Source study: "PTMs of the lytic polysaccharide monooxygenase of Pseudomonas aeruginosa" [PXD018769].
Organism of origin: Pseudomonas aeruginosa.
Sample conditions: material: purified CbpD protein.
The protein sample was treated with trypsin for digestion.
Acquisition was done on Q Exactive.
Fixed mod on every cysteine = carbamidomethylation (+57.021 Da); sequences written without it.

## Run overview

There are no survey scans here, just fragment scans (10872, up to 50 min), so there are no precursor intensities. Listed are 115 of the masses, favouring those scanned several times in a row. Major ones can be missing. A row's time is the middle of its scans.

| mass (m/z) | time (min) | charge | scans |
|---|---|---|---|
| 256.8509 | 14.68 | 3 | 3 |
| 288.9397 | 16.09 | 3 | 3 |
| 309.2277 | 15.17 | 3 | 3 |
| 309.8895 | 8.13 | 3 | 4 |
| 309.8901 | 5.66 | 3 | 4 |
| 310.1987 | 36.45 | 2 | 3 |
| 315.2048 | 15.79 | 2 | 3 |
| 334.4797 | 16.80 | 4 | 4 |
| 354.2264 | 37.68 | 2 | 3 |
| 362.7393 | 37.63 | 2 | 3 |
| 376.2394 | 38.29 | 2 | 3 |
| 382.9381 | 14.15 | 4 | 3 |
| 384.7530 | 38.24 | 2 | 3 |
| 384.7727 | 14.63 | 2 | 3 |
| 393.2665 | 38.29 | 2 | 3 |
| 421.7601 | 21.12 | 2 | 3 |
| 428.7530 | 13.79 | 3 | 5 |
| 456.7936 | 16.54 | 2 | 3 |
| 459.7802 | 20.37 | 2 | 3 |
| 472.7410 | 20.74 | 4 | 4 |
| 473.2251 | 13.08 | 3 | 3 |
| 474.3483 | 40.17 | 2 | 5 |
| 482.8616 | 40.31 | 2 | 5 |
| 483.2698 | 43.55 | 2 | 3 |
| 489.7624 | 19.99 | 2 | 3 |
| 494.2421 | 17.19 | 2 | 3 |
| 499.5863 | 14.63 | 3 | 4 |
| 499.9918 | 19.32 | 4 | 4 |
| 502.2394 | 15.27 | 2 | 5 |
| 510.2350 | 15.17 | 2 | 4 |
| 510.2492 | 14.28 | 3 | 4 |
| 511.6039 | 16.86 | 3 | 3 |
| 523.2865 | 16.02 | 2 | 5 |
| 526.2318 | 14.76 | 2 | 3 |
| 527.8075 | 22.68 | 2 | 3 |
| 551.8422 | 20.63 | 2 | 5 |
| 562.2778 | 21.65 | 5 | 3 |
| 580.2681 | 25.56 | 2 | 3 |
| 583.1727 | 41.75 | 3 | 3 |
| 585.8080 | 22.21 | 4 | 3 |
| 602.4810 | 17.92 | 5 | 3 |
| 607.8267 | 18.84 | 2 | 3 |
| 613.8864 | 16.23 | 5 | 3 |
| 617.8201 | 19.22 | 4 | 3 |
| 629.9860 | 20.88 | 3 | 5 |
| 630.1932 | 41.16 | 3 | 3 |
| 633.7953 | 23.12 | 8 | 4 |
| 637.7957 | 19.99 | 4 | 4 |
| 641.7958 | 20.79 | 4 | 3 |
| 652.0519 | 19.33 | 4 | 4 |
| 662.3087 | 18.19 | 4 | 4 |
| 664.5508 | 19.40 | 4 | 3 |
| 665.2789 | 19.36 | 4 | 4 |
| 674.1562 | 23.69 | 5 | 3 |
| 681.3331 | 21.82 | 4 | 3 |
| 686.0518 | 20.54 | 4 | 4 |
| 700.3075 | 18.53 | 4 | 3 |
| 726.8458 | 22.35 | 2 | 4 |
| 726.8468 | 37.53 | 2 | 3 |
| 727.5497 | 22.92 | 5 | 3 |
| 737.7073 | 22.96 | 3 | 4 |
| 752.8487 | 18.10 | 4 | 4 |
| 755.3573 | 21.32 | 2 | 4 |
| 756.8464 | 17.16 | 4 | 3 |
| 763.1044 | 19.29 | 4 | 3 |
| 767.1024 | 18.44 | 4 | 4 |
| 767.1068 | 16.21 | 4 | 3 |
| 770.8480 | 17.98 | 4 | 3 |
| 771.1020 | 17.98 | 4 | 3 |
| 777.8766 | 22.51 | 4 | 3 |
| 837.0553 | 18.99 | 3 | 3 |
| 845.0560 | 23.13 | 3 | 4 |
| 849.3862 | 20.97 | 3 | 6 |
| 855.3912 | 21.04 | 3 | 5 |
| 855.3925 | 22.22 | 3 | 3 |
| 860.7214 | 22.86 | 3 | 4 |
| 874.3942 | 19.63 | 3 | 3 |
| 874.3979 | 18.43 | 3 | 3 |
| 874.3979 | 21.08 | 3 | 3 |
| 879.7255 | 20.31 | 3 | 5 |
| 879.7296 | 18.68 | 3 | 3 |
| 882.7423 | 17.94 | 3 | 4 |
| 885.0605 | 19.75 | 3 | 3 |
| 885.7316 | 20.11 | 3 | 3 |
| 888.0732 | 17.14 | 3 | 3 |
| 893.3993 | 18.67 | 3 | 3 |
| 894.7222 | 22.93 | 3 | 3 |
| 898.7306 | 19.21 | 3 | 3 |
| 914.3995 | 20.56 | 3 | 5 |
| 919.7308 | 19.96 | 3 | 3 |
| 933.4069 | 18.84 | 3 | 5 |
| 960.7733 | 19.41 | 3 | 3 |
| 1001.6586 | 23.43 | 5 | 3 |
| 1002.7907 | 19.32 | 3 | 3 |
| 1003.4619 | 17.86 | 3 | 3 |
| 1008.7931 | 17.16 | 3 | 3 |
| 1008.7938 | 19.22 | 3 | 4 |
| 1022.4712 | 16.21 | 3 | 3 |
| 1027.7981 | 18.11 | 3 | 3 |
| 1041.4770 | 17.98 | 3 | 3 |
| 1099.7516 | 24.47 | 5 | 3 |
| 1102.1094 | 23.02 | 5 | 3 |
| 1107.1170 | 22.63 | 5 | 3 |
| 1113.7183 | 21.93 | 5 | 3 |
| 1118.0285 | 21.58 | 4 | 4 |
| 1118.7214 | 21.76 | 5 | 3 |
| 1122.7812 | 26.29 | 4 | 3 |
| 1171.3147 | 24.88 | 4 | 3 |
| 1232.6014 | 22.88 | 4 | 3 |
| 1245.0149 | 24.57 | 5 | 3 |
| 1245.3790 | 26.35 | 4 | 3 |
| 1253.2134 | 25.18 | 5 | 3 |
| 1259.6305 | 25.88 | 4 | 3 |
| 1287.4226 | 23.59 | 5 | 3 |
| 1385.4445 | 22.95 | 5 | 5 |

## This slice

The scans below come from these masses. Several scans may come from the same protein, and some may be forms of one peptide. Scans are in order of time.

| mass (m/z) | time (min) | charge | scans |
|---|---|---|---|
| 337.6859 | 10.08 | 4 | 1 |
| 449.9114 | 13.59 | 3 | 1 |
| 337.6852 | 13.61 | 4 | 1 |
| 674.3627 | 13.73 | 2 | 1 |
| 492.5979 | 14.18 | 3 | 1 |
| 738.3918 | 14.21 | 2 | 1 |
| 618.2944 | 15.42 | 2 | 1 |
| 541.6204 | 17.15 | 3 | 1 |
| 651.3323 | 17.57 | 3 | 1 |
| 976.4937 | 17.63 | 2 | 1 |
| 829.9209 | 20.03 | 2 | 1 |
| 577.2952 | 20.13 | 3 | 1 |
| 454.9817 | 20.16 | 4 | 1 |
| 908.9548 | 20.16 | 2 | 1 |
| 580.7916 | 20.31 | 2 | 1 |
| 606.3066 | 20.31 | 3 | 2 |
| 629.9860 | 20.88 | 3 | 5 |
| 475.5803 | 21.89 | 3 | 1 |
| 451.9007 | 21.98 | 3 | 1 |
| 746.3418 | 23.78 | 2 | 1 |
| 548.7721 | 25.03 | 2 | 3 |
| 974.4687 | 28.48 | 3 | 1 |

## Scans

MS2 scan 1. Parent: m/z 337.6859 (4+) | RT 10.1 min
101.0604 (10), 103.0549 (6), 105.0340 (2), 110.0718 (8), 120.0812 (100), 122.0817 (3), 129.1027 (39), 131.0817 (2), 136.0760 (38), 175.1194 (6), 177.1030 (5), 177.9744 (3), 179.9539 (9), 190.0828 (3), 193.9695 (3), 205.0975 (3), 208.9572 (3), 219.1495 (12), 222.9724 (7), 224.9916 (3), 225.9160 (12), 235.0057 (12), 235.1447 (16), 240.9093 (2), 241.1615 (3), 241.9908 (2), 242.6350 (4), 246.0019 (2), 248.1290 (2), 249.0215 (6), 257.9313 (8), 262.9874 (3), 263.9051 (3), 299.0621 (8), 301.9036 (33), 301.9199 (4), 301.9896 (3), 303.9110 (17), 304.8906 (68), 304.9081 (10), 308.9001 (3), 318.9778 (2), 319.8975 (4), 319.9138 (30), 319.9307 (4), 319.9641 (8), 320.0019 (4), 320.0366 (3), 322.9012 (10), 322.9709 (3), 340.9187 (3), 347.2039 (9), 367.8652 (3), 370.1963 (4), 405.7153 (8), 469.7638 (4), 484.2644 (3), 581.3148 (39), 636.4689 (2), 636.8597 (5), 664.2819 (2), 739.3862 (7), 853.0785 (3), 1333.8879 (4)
Peptide call: FVYKASAPHATR
Confidence in the match: 99%
Marked peaks:
120.08 → immonium F
581.31 → y5
136.08 → immonium Y
219.15 → a2
347.20 → y3
405.72 → y8²⁺
110.07 → immonium H
739.39 → y7
175.12 → y1
469.76 → y9²⁺
370.20 → y7²⁺
242.64 → y4²⁺
484.26 → y4
367.87 → y10³⁺

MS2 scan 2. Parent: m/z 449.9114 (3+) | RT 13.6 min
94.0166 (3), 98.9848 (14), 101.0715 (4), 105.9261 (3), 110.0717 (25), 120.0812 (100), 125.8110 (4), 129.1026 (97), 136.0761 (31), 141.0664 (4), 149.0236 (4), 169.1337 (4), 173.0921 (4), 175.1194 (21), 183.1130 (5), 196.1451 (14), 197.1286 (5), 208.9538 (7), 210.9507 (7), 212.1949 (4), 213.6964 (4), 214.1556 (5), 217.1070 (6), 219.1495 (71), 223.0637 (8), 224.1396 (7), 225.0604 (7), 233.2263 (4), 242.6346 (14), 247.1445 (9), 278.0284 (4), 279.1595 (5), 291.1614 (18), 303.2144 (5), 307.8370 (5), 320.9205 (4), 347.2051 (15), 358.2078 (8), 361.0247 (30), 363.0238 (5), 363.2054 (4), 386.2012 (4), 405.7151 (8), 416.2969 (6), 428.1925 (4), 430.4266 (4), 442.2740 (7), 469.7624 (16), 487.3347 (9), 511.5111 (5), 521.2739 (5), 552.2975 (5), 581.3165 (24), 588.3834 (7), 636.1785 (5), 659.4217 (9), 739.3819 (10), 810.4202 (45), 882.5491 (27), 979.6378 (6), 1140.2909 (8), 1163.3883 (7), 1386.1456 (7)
The same neutral mass as scan 1, at another charge, but 4 min later. Shared peaks include that scan's y1, y3, y4²⁺, y5, y7, y8²⁺ and y9²⁺.
Peptide call: FVYKASAPHATR
Confidence in the match: 99%
Marked peaks:
120.08 → immonium F
219.15 → a2
810.42 → y8
136.08 → immonium Y
110.07 → immonium H
581.32 → y5
175.12 → y1
291.16 → y5²⁺
469.76 → y9²⁺
347.21 → y3
242.63 → y4²⁺
739.38 → y7
247.14 → b2
405.72 → y8²⁺
358.21 → internal-KASA
521.27 → b4-NH3
173.09 → internal-AT
363.21 → internal-YKA

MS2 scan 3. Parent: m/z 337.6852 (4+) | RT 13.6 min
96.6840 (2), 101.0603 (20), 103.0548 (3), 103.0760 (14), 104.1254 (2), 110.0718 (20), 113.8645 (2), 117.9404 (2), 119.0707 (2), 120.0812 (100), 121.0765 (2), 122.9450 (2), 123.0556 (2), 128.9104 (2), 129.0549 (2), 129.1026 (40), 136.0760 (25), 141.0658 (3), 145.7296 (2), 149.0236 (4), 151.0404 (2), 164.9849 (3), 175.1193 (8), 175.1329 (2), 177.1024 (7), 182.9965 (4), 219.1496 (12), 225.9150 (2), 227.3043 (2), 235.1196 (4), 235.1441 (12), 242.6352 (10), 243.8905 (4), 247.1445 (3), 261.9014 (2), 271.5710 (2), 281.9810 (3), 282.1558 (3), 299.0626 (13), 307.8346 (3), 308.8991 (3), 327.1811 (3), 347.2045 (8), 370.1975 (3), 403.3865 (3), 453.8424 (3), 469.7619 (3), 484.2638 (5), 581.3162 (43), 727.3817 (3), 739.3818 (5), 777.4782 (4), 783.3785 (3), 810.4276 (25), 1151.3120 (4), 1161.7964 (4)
Same neutral mass as scan 2, in a different charge state and at about the same time. Shared peaks include that scan's b2, y1, y3, y4²⁺, y5, y7, y8 and y9²⁺.
Peptide call: FVYKASAPHATR
Confidence in the match: 99%
Marked peaks:
120.08 → immonium F
581.32 → y5
810.43 → y8
136.08 → immonium Y
110.07 → immonium H
219.15 → a2
242.64 → y4²⁺
347.20 → y3
175.12 → y1
739.38 → y7
484.26 → y4
235.12 → internal-PH
370.20 → y7²⁺
247.14 → b2
469.76 → y9²⁺
282.16 → y5-H2O²⁺

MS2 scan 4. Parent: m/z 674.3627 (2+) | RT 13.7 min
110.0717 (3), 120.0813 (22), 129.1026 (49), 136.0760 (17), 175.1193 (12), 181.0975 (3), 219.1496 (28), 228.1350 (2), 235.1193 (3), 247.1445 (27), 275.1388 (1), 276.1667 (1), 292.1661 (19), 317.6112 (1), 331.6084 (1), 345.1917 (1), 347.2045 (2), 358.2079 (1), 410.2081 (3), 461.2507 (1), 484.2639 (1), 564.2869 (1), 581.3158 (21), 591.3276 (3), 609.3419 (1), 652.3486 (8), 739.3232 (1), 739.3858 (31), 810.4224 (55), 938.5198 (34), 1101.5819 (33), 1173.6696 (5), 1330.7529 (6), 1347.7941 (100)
Same neutral mass as scan 3, in a different charge state and at about the same time. The peaks in common include scan 3's b2, y1, y3, y4, y5, y7 and y8.
Peptide call: FVYKASAPHATR
Confidence in the match: 99%
Marked peaks:
810.42 → y8
938.52 → y9
1101.58 → y10
739.39 → y7
219.15 → a2
247.14 → b2
120.08 → immonium F
581.32 → y5
292.17 → internal-YK
136.08 → immonium Y
175.12 → y1
652.35 → y6
110.07 → immonium H
235.12 → internal-PH
591.33 → b5-H2O
410.21 → b3
347.20 → y3
276.17 → y2
484.26 → y4
461.25 → y9-NH3²⁺
564.29 → y5-NH3
609.34 → b5
358.21 → internal-KASA

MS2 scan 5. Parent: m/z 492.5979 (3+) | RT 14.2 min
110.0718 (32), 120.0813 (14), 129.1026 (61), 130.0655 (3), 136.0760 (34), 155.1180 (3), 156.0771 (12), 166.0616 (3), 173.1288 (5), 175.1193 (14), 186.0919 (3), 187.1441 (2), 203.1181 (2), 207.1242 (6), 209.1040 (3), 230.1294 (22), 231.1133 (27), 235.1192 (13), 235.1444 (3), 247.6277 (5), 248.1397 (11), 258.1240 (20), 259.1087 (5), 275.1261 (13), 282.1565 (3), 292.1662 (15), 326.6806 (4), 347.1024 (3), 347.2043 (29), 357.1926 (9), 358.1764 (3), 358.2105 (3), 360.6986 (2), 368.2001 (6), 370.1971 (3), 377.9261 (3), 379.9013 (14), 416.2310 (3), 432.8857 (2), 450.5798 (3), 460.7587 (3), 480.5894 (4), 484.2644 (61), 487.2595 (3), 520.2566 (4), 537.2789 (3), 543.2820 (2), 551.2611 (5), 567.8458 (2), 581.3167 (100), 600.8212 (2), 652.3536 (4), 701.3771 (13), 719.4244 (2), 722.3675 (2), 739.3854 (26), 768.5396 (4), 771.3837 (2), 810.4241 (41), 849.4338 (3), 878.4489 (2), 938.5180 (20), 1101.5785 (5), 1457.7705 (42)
Compared with scan 1, the neutral mass is about 128.06 Da heavier. Shared peaks include scan 1's y1, y3, y4, y5, y7 and y7²⁺.
Peptide call: QFVYKASAPHATR
Confidence in the match: 99%
Marked peaks:
581.32 → y5
484.26 → y4
810.42 → y8
136.08 → immonium Y
110.07 → immonium H
347.20 → y3
739.39 → y7
938.52 → y9
258.12 → b2-H2O
292.17 → internal-YK
120.08 → immonium F
175.12 → y1
235.12 → internal-PH
248.14 → a2
357.19 → b3-H2O
207.12 → internal-PH-CO
1101.58 → y10
259.11 → b2-NH3
652.35 → y6
520.26 → b4-H2O
326.68 → y6²⁺
209.10 → internal-HA
282.16 → y5-H2O²⁺
358.18 → b3-NH3
370.20 → y7²⁺
358.21 → internal-KASA
460.76 → y9-H2O²⁺
878.45 → b8-NH3

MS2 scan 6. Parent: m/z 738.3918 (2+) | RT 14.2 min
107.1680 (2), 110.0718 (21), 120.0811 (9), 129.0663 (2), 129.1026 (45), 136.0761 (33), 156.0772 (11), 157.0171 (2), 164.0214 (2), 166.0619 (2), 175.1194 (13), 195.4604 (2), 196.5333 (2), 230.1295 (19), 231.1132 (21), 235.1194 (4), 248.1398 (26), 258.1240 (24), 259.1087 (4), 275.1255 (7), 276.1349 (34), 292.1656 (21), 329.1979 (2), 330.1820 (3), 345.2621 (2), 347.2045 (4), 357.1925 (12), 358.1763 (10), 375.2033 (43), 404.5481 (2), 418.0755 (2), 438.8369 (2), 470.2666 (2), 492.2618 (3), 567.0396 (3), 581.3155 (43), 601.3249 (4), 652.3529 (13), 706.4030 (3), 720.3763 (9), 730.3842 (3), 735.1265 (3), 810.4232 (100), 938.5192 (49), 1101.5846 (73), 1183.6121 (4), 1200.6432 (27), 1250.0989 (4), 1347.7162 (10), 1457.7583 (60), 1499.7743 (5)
The same neutral mass as scan 5, in a different charge state and at about the same time. Recurring here: scan 5's y1, y3, y5, y6, y8, y9 and y10.
Peptide call: QFVYKASAPHATR
Confidence in the match: 99%
Marked peaks:
810.42 → y8
1101.58 → y10
938.52 → y9
375.20 → b3
581.32 → y5
276.13 → b2
136.08 → immonium Y
1200.64 → y11
248.14 → a2
258.12 → b2-H2O
110.07 → immonium H
292.17 → internal-YK
652.35 → y6
175.12 → y1
357.19 → b3-H2O
358.18 → b3-NH3
1347.72 → y12
120.08 → immonium F
720.38 → b6-NH3
347.20 → y3
259.11 → b2-NH3
235.12 → internal-PH
329.20 → y3-H2O

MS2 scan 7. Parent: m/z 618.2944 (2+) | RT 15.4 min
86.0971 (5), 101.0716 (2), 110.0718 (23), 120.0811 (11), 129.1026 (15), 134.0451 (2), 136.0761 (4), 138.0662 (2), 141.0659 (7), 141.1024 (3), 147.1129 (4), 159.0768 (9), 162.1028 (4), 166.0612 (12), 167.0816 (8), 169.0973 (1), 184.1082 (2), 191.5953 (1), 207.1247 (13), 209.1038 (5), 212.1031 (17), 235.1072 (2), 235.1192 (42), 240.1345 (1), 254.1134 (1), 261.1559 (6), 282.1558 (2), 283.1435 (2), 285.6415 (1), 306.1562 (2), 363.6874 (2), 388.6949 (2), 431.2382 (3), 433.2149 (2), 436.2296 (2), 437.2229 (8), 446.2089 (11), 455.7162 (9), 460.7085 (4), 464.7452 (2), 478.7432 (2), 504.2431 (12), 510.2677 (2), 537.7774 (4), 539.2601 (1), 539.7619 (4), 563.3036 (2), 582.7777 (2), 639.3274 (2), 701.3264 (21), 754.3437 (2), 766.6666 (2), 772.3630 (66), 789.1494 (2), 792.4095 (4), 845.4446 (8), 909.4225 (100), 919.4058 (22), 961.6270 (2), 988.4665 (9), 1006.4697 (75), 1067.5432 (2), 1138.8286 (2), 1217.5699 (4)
Peptide call: ASAPHATRYFD
Confidence in the match: 99%
Marked peaks:
909.42 → y7
1006.47 → y8
772.36 → y6
235.12 → internal-PH
110.07 → immonium H
701.33 → y5
212.10 → b3-H2O
207.12 → internal-PH-CO
120.08 → immonium F
159.08 → b2
988.47 → y8-H2O
141.07 → b2-H2O
209.10 → internal-HA
792.41 → b8
136.08 → immonium Y
141.10 → internal-AP-CO
306.16 → internal-APH
582.78 → y10²⁺
563.30 → internal-PHATR
134.05 → y1
539.26 → y9²⁺
169.10 → internal-AP

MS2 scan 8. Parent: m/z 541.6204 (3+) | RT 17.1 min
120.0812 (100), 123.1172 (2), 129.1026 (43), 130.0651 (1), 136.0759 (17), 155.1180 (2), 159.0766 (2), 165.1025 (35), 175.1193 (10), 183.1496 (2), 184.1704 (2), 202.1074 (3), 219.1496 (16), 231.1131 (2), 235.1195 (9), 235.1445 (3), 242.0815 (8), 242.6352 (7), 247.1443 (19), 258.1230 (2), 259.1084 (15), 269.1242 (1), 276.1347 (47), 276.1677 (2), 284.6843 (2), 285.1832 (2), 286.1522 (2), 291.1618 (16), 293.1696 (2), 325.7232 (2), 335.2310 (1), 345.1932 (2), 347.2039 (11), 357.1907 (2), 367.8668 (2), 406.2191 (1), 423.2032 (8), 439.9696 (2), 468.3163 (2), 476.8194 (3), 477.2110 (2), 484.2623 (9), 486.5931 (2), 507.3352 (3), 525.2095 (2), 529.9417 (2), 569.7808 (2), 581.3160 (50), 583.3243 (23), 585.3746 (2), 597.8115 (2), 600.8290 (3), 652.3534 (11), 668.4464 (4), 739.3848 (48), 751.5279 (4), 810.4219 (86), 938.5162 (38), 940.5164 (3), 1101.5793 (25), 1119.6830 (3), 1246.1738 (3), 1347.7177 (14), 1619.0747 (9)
Compared with scan 5, this peptide measures about 147.07 Da heavier. The peaks in common include that scan's y3, y4, y5, y6, y7, y8, y9 and y10.
Peptide call: FQFVYKASAPHATR
Confidence in the match: 99%
Marked peaks:
120.08 → immonium F
810.42 → y8
581.32 → y5
739.38 → y7
276.13 → b2
938.52 → y9
165.10 → y3-H2O²⁺
1101.58 → y10
247.14 → internal-FV
136.08 → immonium Y
291.16 → y5²⁺
219.15 → internal-FV-CO
259.11 → b2-NH3
1347.72 → y12
652.35 → y6
347.20 → y3
175.12 → y1
484.26 → y4
235.12 → internal-PH
423.20 → b3
242.64 → y4²⁺
600.83 → y11²⁺
258.12 → b2-H2O
276.17 → y2
159.08 → internal-AS

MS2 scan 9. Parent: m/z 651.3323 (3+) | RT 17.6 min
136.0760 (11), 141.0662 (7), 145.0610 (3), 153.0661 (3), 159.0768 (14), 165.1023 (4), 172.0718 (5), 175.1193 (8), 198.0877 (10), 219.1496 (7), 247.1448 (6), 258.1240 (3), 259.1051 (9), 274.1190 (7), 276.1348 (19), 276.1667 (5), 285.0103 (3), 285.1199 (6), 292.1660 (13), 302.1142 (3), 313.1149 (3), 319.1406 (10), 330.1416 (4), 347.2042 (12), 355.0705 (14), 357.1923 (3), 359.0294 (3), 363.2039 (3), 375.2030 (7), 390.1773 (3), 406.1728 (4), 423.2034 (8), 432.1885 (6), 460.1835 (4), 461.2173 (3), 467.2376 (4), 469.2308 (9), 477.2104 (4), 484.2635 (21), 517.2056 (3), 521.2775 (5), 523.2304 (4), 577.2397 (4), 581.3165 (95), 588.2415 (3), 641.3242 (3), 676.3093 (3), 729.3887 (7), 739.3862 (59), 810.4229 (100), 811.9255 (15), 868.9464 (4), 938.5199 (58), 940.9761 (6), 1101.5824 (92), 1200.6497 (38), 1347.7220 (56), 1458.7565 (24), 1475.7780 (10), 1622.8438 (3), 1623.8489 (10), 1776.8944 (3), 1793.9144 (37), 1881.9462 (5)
Against scan 8, the neutral mass is about 329.14 Da heavier. The peaks in common include that scan's y3, y4, y5, y7, y8, y9, y10 and y12.
Peptide call: ASGNFQFVYKASAPHATR
Confidence in the match: 99%
Marked peaks:
810.42 → y8
581.32 → y5
1101.58 → y10
739.39 → y7
938.52 → y9
1347.72 → y12
1200.65 → y11
1793.91 → y16
1458.76 → y13-NH3
484.26 → y4
276.13 → internal-FQ
811.93 → y14²⁺
159.08 → b2
292.17 → internal-YK
347.20 → y3
136.08 → immonium Y
319.14 → internal-GNF
198.09 → b3-H2O
1475.78 → y13
259.11 → internal-SGN
423.20 → internal-FQF
175.12 → y1
375.20 → internal-QFV
141.07 → b2-H2O
219.15 → internal-FV-CO
729.39 → y13-H2O²⁺
247.14 → internal-FV
940.98 → y17²⁺
172.07 → internal-GN
276.17 → y2
868.95 → y15²⁺
165.10 → y3-H2O²⁺
330.14 → b4
477.21 → b5
406.17 → internal-SGNF
467.24 → y4-NH3
460.18 → b5-NH3
1776.89 → y16-NH3
145.06 → internal-SG
313.11 → b4-NH3
390.18 → internal-NFQ
588.24 → b6-NH3
363.20 → internal-YKA
1622.84 → y14

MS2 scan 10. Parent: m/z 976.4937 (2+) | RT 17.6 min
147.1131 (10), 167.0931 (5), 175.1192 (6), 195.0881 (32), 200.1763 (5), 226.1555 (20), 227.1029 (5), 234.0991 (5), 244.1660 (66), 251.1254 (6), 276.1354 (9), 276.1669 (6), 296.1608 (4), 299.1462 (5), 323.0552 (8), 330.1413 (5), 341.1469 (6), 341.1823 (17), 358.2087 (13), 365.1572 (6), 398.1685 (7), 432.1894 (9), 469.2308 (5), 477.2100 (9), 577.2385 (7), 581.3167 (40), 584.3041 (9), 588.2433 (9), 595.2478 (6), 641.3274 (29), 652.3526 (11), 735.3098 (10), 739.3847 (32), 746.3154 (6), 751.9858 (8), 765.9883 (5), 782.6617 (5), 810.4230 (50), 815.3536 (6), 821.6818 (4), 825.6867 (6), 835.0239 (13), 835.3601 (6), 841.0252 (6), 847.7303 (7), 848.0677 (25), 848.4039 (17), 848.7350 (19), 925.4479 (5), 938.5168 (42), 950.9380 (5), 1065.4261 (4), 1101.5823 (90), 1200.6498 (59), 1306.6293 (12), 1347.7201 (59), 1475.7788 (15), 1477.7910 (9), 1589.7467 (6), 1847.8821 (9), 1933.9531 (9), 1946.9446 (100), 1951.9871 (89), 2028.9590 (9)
The same neutral mass as scan 9, at another charge and at about the same time. Recurring here: that scan's y5, y7, y8, y9, y10, y11, y12 and y13.
Peptide call: ASGNFQFVYKASAPHATR
Confidence in the match: 99%
Marked peaks:
1101.58 → y10
1951.99 → precursor
1200.65 → y11
1347.72 → y12
810.42 → y8
938.52 → y9
581.32 → y5
739.38 → y7
1475.78 → y13
358.21 → internal-KASA
652.35 → y6
735.31 → b7-NH3
477.21 → b5
588.24 → b6-NH3
175.12 → y1
276.17 → y2
330.14 → b4

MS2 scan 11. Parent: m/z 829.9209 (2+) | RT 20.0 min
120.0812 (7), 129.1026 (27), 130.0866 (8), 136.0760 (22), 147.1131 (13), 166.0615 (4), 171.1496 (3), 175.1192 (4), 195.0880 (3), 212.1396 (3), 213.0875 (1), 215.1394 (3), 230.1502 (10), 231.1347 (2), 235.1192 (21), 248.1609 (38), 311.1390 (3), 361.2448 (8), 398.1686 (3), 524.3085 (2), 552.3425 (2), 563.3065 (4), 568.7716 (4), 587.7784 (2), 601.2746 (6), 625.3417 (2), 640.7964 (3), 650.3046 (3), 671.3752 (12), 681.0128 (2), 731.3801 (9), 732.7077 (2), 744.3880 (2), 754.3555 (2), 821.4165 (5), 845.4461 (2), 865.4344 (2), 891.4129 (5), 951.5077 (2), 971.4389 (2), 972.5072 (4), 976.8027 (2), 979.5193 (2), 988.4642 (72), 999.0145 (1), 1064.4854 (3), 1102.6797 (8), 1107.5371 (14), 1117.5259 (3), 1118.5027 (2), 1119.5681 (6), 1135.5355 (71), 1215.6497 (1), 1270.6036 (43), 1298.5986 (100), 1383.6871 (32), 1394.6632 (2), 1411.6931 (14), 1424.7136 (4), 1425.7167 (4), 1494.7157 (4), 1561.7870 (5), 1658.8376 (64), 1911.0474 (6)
Peptide call: PHATRYFDFYITK
Confidence in the match: 98%
Marked peaks:
1298.60 → b10
988.46 → b8
1135.54 → b9
1658.84 → precursor
1270.60 → a10
248.16 → y2
1383.69 → a11
129.10 → y1-H2O
136.08 → immonium Y
235.12 → b2
1107.54 → a9
1411.69 → b11
147.11 → y1
671.38 → y5
230.15 → y2-H2O
361.24 → y3
130.09 → y1-NH3
120.08 → immonium F
1561.79 → y12
1425.72 → y11 13C
1424.71 → y11
563.31 → b5
1494.72 → b12-H2O
311.14 → internal-YF
215.14 → internal-IT
1117.53 → b9-H2O
640.80 → b10-H2O²⁺
231.13 → y2-NH3
524.31 → y4
971.44 → b8-NH3
1394.66 → b11-NH3
1118.50 → b9-NH3

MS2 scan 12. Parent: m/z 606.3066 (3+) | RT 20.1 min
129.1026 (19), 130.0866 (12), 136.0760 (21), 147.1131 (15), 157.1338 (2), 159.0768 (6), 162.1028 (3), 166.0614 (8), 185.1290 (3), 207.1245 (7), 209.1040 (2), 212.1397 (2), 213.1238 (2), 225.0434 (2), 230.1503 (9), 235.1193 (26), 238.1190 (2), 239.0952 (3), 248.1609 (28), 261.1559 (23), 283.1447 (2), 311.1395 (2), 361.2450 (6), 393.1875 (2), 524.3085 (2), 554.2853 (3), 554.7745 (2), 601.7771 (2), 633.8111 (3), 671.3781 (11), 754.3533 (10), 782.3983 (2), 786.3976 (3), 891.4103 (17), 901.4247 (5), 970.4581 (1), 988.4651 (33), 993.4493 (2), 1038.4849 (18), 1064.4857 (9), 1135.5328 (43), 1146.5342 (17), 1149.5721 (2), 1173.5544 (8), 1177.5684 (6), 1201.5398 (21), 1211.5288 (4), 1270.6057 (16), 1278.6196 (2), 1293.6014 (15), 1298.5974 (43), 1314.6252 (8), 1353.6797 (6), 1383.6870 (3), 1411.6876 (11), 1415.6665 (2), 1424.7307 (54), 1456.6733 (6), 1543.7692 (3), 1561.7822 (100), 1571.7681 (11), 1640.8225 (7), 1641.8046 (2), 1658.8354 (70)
Against scan 11, the neutral mass is about 158.07 Da heavier. Shared peaks include that scan's y1, y2, y3, y4, y5, y11 and y12. Moved by the same mass: that scan's b2 to 393.19 (b4 here), b8 to 1146.53 (b10 here), b9 to 1293.60 (b11 here), b10 to 1456.67 (b12 here).
Peptide call: SAPHATRYFDFYITK
Confidence in the match: 99%
Marked peaks:
1561.78 → y12
1658.84 → y13
1424.73 → y11
248.16 → y2
235.12 → internal-PH
136.08 → immonium Y
129.10 → y1-H2O
1146.53 → b10
1293.60 → b11
147.11 → y1
130.09 → y1-NH3
671.38 → y5
230.15 → y2-H2O
207.12 → internal-PH-CO
1640.82 → y13-H2O
1456.67 → b12
159.08 → b2
361.25 → y3
1353.68 → y10
1543.77 → y12-H2O
786.40 → y6
209.10 → internal-HA
524.31 → y4
238.12 → b3-H2O
311.14 → internal-YF
283.14 → internal-YF-CO
393.19 → b4
1641.80 → y13-NH3

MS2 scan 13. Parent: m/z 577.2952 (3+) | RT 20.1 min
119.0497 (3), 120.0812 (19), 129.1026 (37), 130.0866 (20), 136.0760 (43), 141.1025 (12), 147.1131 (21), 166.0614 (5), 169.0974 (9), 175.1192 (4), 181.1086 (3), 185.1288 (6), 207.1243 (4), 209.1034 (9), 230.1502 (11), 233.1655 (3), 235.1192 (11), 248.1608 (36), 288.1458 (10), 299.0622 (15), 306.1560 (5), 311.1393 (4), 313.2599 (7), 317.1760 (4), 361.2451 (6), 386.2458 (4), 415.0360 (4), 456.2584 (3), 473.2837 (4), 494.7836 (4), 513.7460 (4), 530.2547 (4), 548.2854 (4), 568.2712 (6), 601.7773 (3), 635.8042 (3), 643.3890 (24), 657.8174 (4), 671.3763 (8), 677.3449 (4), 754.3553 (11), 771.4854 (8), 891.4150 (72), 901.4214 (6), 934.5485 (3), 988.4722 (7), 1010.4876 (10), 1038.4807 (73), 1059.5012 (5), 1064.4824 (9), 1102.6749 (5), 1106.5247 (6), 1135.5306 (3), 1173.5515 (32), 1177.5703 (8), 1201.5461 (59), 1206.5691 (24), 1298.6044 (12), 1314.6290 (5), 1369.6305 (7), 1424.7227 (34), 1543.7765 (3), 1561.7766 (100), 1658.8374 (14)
Compared with scan 11, the neutral mass is about 71.04 Da heavier. Recurring here: that scan's y1, y2, y3, y5, y11 and y12. Shifted by that mass: that scan's b2 to 306.16 (b3 here), b8 to 1059.50 (b9 here), b9 to 1206.57 (b10 here), b10 to 1369.63 (b11 here).
Peptide call: APHATRYFDFYITK
Confidence in the match: 99%
Marked peaks:
1561.78 → y12
136.08 → immonium Y
129.10 → y1-H2O
248.16 → y2
1424.72 → y11
1206.57 → b10
147.11 → y1
130.09 → y1-NH3
120.08 → immonium F
1658.84 → y13
141.10 → a2
230.15 → y2-H2O
235.12 → internal-PH
288.15 → b3-H2O
169.10 → b2
209.10 → internal-HA
671.38 → y5
1369.63 → b11
361.25 → y3
1059.50 → b9
306.16 → b3
677.34 → y10²⁺
530.25 → b9²⁺
311.14 → internal-YF
207.12 → internal-PH-CO
1543.78 → y12-H2O
181.11 → internal-HA-CO

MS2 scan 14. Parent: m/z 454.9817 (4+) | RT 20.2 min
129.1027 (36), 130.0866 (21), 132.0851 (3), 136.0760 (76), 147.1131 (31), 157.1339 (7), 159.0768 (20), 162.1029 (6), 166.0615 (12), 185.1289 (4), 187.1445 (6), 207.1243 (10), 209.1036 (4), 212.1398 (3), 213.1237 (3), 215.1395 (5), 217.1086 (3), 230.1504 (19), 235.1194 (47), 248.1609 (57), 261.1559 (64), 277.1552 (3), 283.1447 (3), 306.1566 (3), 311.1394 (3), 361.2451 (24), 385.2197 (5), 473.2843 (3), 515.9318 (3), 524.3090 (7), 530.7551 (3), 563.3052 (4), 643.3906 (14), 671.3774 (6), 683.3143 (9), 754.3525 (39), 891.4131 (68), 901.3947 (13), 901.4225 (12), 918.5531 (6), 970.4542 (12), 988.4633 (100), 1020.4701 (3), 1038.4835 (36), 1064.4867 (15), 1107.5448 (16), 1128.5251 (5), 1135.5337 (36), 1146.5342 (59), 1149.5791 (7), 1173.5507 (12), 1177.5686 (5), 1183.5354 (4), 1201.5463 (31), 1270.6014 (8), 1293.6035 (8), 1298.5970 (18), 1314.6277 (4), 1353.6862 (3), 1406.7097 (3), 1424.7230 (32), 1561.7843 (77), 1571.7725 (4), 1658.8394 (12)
Same neutral mass as scan 12, at another charge and at about the same time. Shared peaks include scan 12's y2, y3, y4, y5, y10, y11, y12 and y13.
Peptide call: SAPHATRYFDFYITK
Confidence in the match: 99%
Marked peaks:
1561.78 → y12
136.08 → immonium Y
1146.53 → b10
248.16 → y2
129.10 → y1-H2O
1424.72 → y11
147.11 → y1
361.25 → y3
130.09 → y1-NH3
159.08 → b2
230.15 → y2-H2O
1658.84 → y13
1293.60 → b11
524.31 → y4
671.38 → y5
1128.53 → b10-H2O
563.31 → internal-PHATR
306.16 → internal-APH
1353.69 → y10
1406.71 → y11-H2O

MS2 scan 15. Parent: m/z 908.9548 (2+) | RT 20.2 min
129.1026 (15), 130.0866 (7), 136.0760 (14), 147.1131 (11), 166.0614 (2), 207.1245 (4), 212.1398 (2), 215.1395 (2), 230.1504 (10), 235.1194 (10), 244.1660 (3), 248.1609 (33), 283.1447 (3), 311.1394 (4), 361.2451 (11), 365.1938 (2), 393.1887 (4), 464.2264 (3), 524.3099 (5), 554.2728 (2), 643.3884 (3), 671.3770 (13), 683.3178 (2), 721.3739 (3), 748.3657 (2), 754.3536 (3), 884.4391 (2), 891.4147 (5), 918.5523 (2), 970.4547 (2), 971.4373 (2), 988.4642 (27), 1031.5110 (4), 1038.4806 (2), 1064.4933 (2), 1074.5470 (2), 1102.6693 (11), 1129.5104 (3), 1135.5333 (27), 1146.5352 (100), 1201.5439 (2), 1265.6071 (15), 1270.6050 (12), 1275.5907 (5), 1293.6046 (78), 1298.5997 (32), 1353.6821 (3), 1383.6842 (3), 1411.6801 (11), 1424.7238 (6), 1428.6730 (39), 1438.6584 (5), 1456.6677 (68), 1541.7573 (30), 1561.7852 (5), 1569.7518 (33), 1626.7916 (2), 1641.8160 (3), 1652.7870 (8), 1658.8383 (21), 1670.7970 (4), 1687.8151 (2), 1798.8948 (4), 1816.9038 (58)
Same neutral mass as scan 14, at another charge and at about the same time. Shared peaks include scan 14's y2, y3, y4, y5, y10, y11, y12 and y13.
Peptide call: SAPHATRYFDFYITK
Confidence in the match: 99%
Marked peaks:
1146.54 → b10
1293.60 → b11
1456.67 → b12
1816.90 → precursor
1428.67 → a12
248.16 → y2
1569.75 → b13
1541.76 → a13
1658.84 → y13
1265.61 → a11
129.10 → y1-H2O
136.08 → immonium Y
671.38 → y5
147.11 → y1
361.25 → y3
230.15 → y2-H2O
235.12 → internal-PH
1652.79 → b14-H2O
130.09 → y1-NH3
1424.72 → y11
524.31 → y4
1438.66 → b12-H2O
1275.59 → b11-H2O
1561.79 → y12
1670.80 → b14
1031.51 → b9
311.14 → internal-YF
393.19 → b4
207.12 → internal-PH-CO
1641.82 → y13-NH3
1353.68 → y10
283.14 → internal-YF-CO
1129.51 → b10-NH3
721.37 → b7
464.23 → b5
215.14 → internal-IT
884.44 → b8
365.19 → a4

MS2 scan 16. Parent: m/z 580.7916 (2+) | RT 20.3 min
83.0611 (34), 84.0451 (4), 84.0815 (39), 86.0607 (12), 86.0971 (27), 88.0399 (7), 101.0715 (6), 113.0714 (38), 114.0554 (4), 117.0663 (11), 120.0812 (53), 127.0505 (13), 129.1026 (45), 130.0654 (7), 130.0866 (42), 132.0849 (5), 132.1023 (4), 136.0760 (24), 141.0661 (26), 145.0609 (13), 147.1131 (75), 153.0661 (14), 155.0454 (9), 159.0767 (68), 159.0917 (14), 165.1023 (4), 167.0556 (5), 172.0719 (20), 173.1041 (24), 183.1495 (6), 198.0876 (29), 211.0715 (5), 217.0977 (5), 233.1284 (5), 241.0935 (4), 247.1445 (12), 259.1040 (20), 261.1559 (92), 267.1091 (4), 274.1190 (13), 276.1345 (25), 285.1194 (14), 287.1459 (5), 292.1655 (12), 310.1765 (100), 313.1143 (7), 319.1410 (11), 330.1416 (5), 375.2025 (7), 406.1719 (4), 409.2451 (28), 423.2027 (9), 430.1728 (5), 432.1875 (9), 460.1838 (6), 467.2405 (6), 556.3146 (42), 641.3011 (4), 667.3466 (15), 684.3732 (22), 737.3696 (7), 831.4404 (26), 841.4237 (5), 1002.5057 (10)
Compared with scan 10, this peptide measures about 791.40 Da lighter. Shared peaks include scan 10's b4. Shifted by that mass: scan 10's y9 to 147.11 (y1 here), y10 to 310.18 (y2 here), y11 to 409.25 (y3 here), y12 to 556.31 (y4 here), y13 to 684.37 (y5 here).
Peptide call: ASGNFQFVYK
Confidence in the match: 99%
Marked peaks:
310.18 → y2
147.11 → y1
159.08 → b2
120.08 → immonium F
129.10 → y1-H2O
130.09 → y1-NH3
556.31 → y4
84.08 → immonium K-NH3
198.09 → b3-H2O
409.25 → y3
831.44 → y6
141.07 → b2-H2O
276.13 → internal-FQ
136.08 → immonium Y
684.37 → y5
259.10 → internal-SGN
172.07 → internal-GN
667.35 → y5-NH3
127.05 → internal-SG-H2O
145.06 → internal-SG
247.14 → internal-FV
292.17 → y2-H2O
319.14 → internal-GNF
117.07 → internal-SG-CO
1002.51 → y8
423.20 → internal-FQF
313.11 → b4-NH3
375.20 → internal-QFV
101.07 → immonium Q
460.18 → b5-NH3
330.14 → b4
84.05 → immonium Q-NH3
406.17 → internal-SGNF
241.09 → internal-SGN-H2O

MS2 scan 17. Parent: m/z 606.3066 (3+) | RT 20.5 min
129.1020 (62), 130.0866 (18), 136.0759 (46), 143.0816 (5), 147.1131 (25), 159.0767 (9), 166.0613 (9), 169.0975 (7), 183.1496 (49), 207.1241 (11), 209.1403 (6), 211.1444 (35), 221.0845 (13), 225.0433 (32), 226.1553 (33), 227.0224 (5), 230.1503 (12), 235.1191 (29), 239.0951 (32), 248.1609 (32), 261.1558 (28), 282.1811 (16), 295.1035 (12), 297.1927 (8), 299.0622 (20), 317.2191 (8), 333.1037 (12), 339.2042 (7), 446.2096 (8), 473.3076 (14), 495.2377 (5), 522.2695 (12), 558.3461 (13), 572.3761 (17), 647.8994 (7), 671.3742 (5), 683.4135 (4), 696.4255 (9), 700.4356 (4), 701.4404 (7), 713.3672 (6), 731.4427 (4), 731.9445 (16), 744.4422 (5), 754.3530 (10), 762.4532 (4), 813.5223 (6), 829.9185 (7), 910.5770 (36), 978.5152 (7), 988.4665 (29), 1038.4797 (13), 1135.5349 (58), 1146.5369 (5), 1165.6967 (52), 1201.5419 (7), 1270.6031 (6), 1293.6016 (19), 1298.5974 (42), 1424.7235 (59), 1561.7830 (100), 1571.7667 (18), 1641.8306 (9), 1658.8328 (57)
The same precursor as scan 12 and at about the same time. The peaks in common include scan 12's b10, b11, y1, y2, y5, y11, y12 and y13.
Peptide call: SAPHATRYFDFYITK
Confidence in the match: 99%
Marked peaks:
1561.78 → y12
129.10 → y1-H2O
1424.72 → y11
1658.83 → y13
136.08 → immonium Y
248.16 → y2
147.11 → y1
1293.60 → b11
130.09 → y1-NH3
230.15 → y2-H2O
159.08 → b2
829.92 → y13²⁺
671.37 → y5
1146.54 → b10

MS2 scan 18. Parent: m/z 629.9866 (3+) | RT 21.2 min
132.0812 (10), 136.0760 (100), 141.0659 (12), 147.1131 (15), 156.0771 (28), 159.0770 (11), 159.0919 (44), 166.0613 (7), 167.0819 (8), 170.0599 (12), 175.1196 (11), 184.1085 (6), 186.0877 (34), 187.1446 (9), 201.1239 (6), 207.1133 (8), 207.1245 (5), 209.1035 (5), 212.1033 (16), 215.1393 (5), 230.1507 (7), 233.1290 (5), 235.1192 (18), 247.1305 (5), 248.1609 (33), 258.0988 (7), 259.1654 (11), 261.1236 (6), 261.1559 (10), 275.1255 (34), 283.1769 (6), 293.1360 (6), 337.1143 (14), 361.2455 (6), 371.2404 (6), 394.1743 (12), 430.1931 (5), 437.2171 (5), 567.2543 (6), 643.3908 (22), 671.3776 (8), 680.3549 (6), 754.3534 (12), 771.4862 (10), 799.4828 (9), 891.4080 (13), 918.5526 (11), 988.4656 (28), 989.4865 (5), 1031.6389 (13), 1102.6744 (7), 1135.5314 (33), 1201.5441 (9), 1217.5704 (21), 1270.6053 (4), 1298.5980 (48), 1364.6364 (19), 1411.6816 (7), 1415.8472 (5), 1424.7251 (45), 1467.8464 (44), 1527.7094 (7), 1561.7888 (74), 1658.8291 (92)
Relative to scan 12, this peptide measures about 71.04 Da heavier. Shared peaks include that scan's y1, y2, y3, y5, y11, y12 and y13. Shifted by that mass: that scan's b10 to 1217.57 (b11 here), b11 to 1364.64 (b12 here), b12 to 1527.71 (b13 here).
Peptide call: ASAPHATRYFDFYITK
Confidence in the match: 98%
Marked peaks:
136.08 → immonium Y
1658.83 → y13
1561.79 → y12
1424.73 → y11
248.16 → y2
1217.57 → b11
1364.64 → b12
235.12 → internal-PH
212.10 → b3-H2O
147.11 → y1
141.07 → b2-H2O
159.08 → b2
187.14 → internal-IT-CO
671.38 → y5
230.15 → y2-H2O
1527.71 → b13
361.25 → y3
207.12 → internal-PH-CO
209.10 → internal-HA
215.14 → internal-IT

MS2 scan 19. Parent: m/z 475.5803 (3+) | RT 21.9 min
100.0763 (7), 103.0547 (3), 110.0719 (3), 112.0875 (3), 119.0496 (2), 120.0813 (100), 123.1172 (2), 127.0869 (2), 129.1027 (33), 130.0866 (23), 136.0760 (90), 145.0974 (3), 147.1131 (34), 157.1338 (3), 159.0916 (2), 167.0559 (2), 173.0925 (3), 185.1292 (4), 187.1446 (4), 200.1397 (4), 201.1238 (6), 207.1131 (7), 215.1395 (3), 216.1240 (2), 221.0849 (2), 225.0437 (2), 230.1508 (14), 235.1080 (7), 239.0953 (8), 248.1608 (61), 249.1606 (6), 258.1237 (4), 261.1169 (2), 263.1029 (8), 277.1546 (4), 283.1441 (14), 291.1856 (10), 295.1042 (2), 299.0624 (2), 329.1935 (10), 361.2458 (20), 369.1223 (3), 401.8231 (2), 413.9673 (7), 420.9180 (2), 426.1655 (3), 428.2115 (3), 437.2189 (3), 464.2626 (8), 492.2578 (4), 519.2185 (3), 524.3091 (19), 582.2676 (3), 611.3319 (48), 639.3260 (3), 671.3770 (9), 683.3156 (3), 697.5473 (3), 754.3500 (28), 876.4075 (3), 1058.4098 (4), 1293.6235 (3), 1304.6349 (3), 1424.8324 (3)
Compared with scan 11, this peptide measures about 234.11 Da lighter. Shared peaks include scan 11's y1, y2, y3, y4 and y5. Moved by the same mass: scan 11's b5 to 329.19 (b3 here), b8 to 754.35 (b6 here).
Peptide call: ATRYFDFYITK
Confidence in the match: 99%
Marked peaks:
120.08 → immonium F
136.08 → immonium Y
248.16 → y2
611.33 → a5
147.11 → y1
129.10 → y1-H2O
754.35 → b6
130.09 → y1-NH3
361.25 → y3
524.31 → y4
230.15 → y2-H2O
329.19 → b3
671.38 → y5
263.10 → internal-FD
464.26 → a4
235.11 → internal-FD-CO
249.16 → internal-YI-CO
492.26 → b4
277.15 → internal-YI
187.14 → internal-IT-CO
215.14 → internal-IT
112.09 → immonium R-NH3
173.09 → b2
145.10 → a2
426.17 → internal-YFD
582.27 → internal-RYFD
639.33 → b5

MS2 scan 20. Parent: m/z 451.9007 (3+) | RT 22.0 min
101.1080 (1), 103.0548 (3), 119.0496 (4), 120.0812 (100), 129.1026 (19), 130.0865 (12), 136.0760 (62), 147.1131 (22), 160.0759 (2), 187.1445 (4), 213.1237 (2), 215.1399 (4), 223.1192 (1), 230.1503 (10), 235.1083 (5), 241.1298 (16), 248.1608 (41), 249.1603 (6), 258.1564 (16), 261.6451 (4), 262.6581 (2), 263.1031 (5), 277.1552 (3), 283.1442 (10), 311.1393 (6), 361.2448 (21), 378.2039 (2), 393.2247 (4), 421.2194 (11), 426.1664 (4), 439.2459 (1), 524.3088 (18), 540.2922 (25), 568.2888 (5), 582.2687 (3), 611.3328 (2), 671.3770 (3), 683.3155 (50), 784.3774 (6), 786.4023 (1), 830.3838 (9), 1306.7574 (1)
Compared with scan 19, this peptide measures about 71.04 Da lighter. The peaks in common include scan 19's y1, y2, y3, y4 and y5. Shifted by that mass: that scan's b3 to 258.16 (b2 here), b4 to 421.22 (b3 here), b5 to 568.29 (b4 here), b6 to 683.32 (b5 here).
Peptide call: TRYFDFYITK
Confidence in the match: 99%
Marked peaks:
120.08 → immonium F
136.08 → immonium Y
683.32 → b5
248.16 → y2
540.29 → a4
147.11 → y1
361.24 → y3
129.10 → y1-H2O
524.31 → y4
258.16 → b2
241.13 → b2-NH3
130.09 → y1-NH3
421.22 → b3
283.14 → internal-YF-CO
230.15 → y2-H2O
830.38 → b6
249.16 → internal-YI-CO
311.14 → internal-YF
235.11 → internal-FD-CO
568.29 → b4
263.10 → internal-FD
187.14 → internal-IT-CO
215.14 → internal-IT
393.22 → a3
426.17 → internal-YFD
277.16 → internal-YI
582.27 → internal-RYFD
671.38 → y5
262.66 → y4²⁺
378.20 → internal-YIT
786.40 → y6
101.11 → immonium K

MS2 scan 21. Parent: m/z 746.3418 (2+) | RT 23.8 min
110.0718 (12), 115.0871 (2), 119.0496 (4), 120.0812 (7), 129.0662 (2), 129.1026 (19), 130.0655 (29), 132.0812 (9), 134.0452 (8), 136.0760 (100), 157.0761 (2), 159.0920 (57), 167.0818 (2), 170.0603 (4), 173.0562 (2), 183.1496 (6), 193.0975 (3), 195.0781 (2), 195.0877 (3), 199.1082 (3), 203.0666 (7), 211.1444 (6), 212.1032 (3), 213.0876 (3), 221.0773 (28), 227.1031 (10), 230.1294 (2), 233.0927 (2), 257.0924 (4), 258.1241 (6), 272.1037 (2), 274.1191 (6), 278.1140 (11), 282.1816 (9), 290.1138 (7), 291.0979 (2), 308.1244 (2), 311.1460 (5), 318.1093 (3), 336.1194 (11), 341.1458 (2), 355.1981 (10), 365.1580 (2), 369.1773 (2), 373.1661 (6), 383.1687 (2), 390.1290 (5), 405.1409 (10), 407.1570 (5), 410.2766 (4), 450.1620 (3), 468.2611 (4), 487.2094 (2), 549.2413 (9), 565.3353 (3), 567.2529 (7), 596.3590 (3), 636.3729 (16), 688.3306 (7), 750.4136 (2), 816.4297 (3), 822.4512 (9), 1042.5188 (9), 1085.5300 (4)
Peptide call: DGYNPEKPLAWSD
Confidence in the match: 99%
Marked peaks:
136.08 → immonium Y
159.09 → immonium W
221.08 → y2
636.37 → internal-PEKPLA
336.12 → b3
278.11 → internal-YN
355.20 → internal-PEK
227.10 → internal-PE
282.18 → internal-PLA
1042.52 → y9
134.05 → y1
688.33 → y6
203.07 → y2-H2O
183.15 → internal-PL-CO
211.14 → internal-PL
274.12 → internal-WS
258.12 → internal-AW
407.16 → y3
468.26 → internal-PLAW
410.28 → internal-KPLA
1085.53 → b10
565.34 → internal-PEKPL
199.11 → internal-PE-CO
212.10 → internal-NP
816.43 → y7
450.16 → b4
318.11 → b3-H2O
308.12 → a3
230.13 → internal-AW-CO
173.06 → b2
341.15 → internal-NPE

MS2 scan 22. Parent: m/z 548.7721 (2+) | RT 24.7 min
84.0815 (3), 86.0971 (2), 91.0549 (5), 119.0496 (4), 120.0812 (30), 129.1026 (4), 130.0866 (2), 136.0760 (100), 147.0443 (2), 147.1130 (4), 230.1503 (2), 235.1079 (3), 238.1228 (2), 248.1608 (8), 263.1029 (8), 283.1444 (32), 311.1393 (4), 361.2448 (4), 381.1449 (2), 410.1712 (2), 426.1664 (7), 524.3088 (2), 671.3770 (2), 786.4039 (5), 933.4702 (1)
Relative to scan 20, this peptide measures about 257.15 Da lighter. Recurring here: that scan's y1, y2, y3, y4, y5 and y6. Shifted by that mass: that scan's b4 to 311.14 (b2 here), b5 to 426.17 (b3 here).
Peptide call: YFDFYITK
Confidence in the match: 99%
Marked peaks:
136.08 → immonium Y
283.14 → a2
120.08 → immonium F
248.16 → y2
263.10 → internal-FD
426.17 → b3
786.40 → y6
147.11 → y1
311.14 → b2
129.10 → y1-H2O
361.24 → y3
235.11 → internal-FD-CO
84.08 → immonium K-NH3
524.31 → y4
671.38 → y5
130.09 → y1-NH3
410.17 → internal-FDF
230.15 → y2-H2O
86.10 → immonium L/I
933.47 → y7

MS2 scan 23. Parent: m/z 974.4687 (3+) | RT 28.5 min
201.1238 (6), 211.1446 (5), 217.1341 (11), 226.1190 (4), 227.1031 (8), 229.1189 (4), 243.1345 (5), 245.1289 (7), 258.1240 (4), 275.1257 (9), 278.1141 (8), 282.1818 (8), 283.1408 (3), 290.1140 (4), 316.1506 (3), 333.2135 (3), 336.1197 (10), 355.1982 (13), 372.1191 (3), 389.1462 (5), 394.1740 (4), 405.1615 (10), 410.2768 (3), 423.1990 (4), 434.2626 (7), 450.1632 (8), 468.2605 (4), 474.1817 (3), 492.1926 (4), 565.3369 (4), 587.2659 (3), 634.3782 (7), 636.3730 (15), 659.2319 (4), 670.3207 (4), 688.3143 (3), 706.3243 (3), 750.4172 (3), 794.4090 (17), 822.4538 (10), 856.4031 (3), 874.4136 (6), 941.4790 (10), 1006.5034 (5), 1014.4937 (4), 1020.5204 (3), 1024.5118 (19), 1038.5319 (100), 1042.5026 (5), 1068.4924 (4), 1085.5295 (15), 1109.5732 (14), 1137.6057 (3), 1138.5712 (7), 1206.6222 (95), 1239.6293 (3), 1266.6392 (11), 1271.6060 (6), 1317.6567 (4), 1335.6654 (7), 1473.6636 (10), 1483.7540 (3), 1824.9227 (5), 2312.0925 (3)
Against scan 21, this peptide measures about 1429.72 Da heavier. Shared peaks include scan 21's b3, b4 and b10.
Peptide call: DGYNPEKPLAWSDLEPAPFCSITSVK
Confidence in the match: 90%
Marked peaks:
1038.53 → y9
1206.62 → y11
794.41 → y7
636.37 → internal-PEKPLA
1085.53 → b10
1109.57 → y10
355.20 → internal-PEK
217.13 → internal-PF-CO
336.12 → b3
941.48 → y8
1473.66 → b13
405.16 → internal-PFC
278.11 → internal-YN
450.16 → b4
282.18 → internal-PLA
227.10 → internal-PE
434.26 → y4
634.38 → y6
1335.67 → y12
245.13 → internal-PF
1271.61 → b11
201.12 → internal-SI
389.15 → internal-WSD
243.13 → internal-LE
211.14 → internal-PL
670.32 → internal-PLAWSD
1317.66 → y12-H2O
229.12 → internal-DL
258.12 → internal-AW
492.19 → internal-PFCS
565.34 → internal-PEKPL
1014.49 → b9
468.26 → internal-PLAW
659.23 → b6-NH3
333.21 → y3
706.32 → internal-PFCSIT
316.15 → internal-SDL
410.28 → internal-KPLA
1020.52 → y9-H2O

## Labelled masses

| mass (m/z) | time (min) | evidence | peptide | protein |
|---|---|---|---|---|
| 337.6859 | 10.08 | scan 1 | FVYKASAPHATR | cbpD (or a close relative) |
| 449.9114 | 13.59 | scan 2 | FVYKASAPHATR | cbpD (or a close relative) |
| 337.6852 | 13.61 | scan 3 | FVYKASAPHATR | cbpD (or a close relative) |
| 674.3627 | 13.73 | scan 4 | FVYKASAPHATR | cbpD (or a close relative) |
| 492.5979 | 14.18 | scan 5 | QFVYKASAPHATR | cbpD (or a close relative) |
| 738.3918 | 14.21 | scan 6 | QFVYKASAPHATR | cbpD (or a close relative) |
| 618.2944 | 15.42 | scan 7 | ASAPHATRYFD | cbpD (or a close relative) |
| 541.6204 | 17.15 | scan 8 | FQFVYKASAPHATR | cbpD (or a close relative) |
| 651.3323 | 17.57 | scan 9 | ASGNFQFVYKASAPHATR | cbpD (or a close relative) |
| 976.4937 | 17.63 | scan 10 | ASGNFQFVYKASAPHATR | cbpD (or a close relative) |
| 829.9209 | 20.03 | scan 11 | PHATRYFDFYITK | cbpD (or a close relative) |
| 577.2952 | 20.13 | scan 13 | APHATRYFDFYITK | cbpD (or a close relative) |
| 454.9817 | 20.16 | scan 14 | SAPHATRYFDFYITK | cbpD (or a close relative) |
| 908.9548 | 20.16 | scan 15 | SAPHATRYFDFYITK | cbpD (or a close relative) |
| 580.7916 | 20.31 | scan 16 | ASGNFQFVYK | cbpD (or a close relative) |
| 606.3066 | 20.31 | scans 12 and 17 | SAPHATRYFDFYITK | cbpD (or a close relative) |
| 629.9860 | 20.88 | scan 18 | ASAPHATRYFDFYITK | cbpD (or a close relative) |
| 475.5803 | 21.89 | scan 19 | ATRYFDFYITK | cbpD (or a close relative) |
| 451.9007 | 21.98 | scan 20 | TRYFDFYITK | cbpD (or a close relative) |
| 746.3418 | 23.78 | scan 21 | DGYNPEKPLAWSD | cbpD (or a close relative) |
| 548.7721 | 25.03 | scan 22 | YFDFYITK | cbpD (or a close relative) |
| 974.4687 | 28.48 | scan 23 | DGYNPEKPLAWSDLEPAPFCSITSVK | cbpD (or a close relative) |

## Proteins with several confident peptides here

- Scans 1, 2, 3, 4, 5, 6, 7, 8, 9, 10, 11, 12, 13, 14, 15, 16, 17, 18, 19, 20, 21, 22 and 23: 15 peptides of Chitin-binding protein CbpD (cbpD, Q9I589). These scans cover residues 115-166 of its 389 residues. Each could also come from a close relative.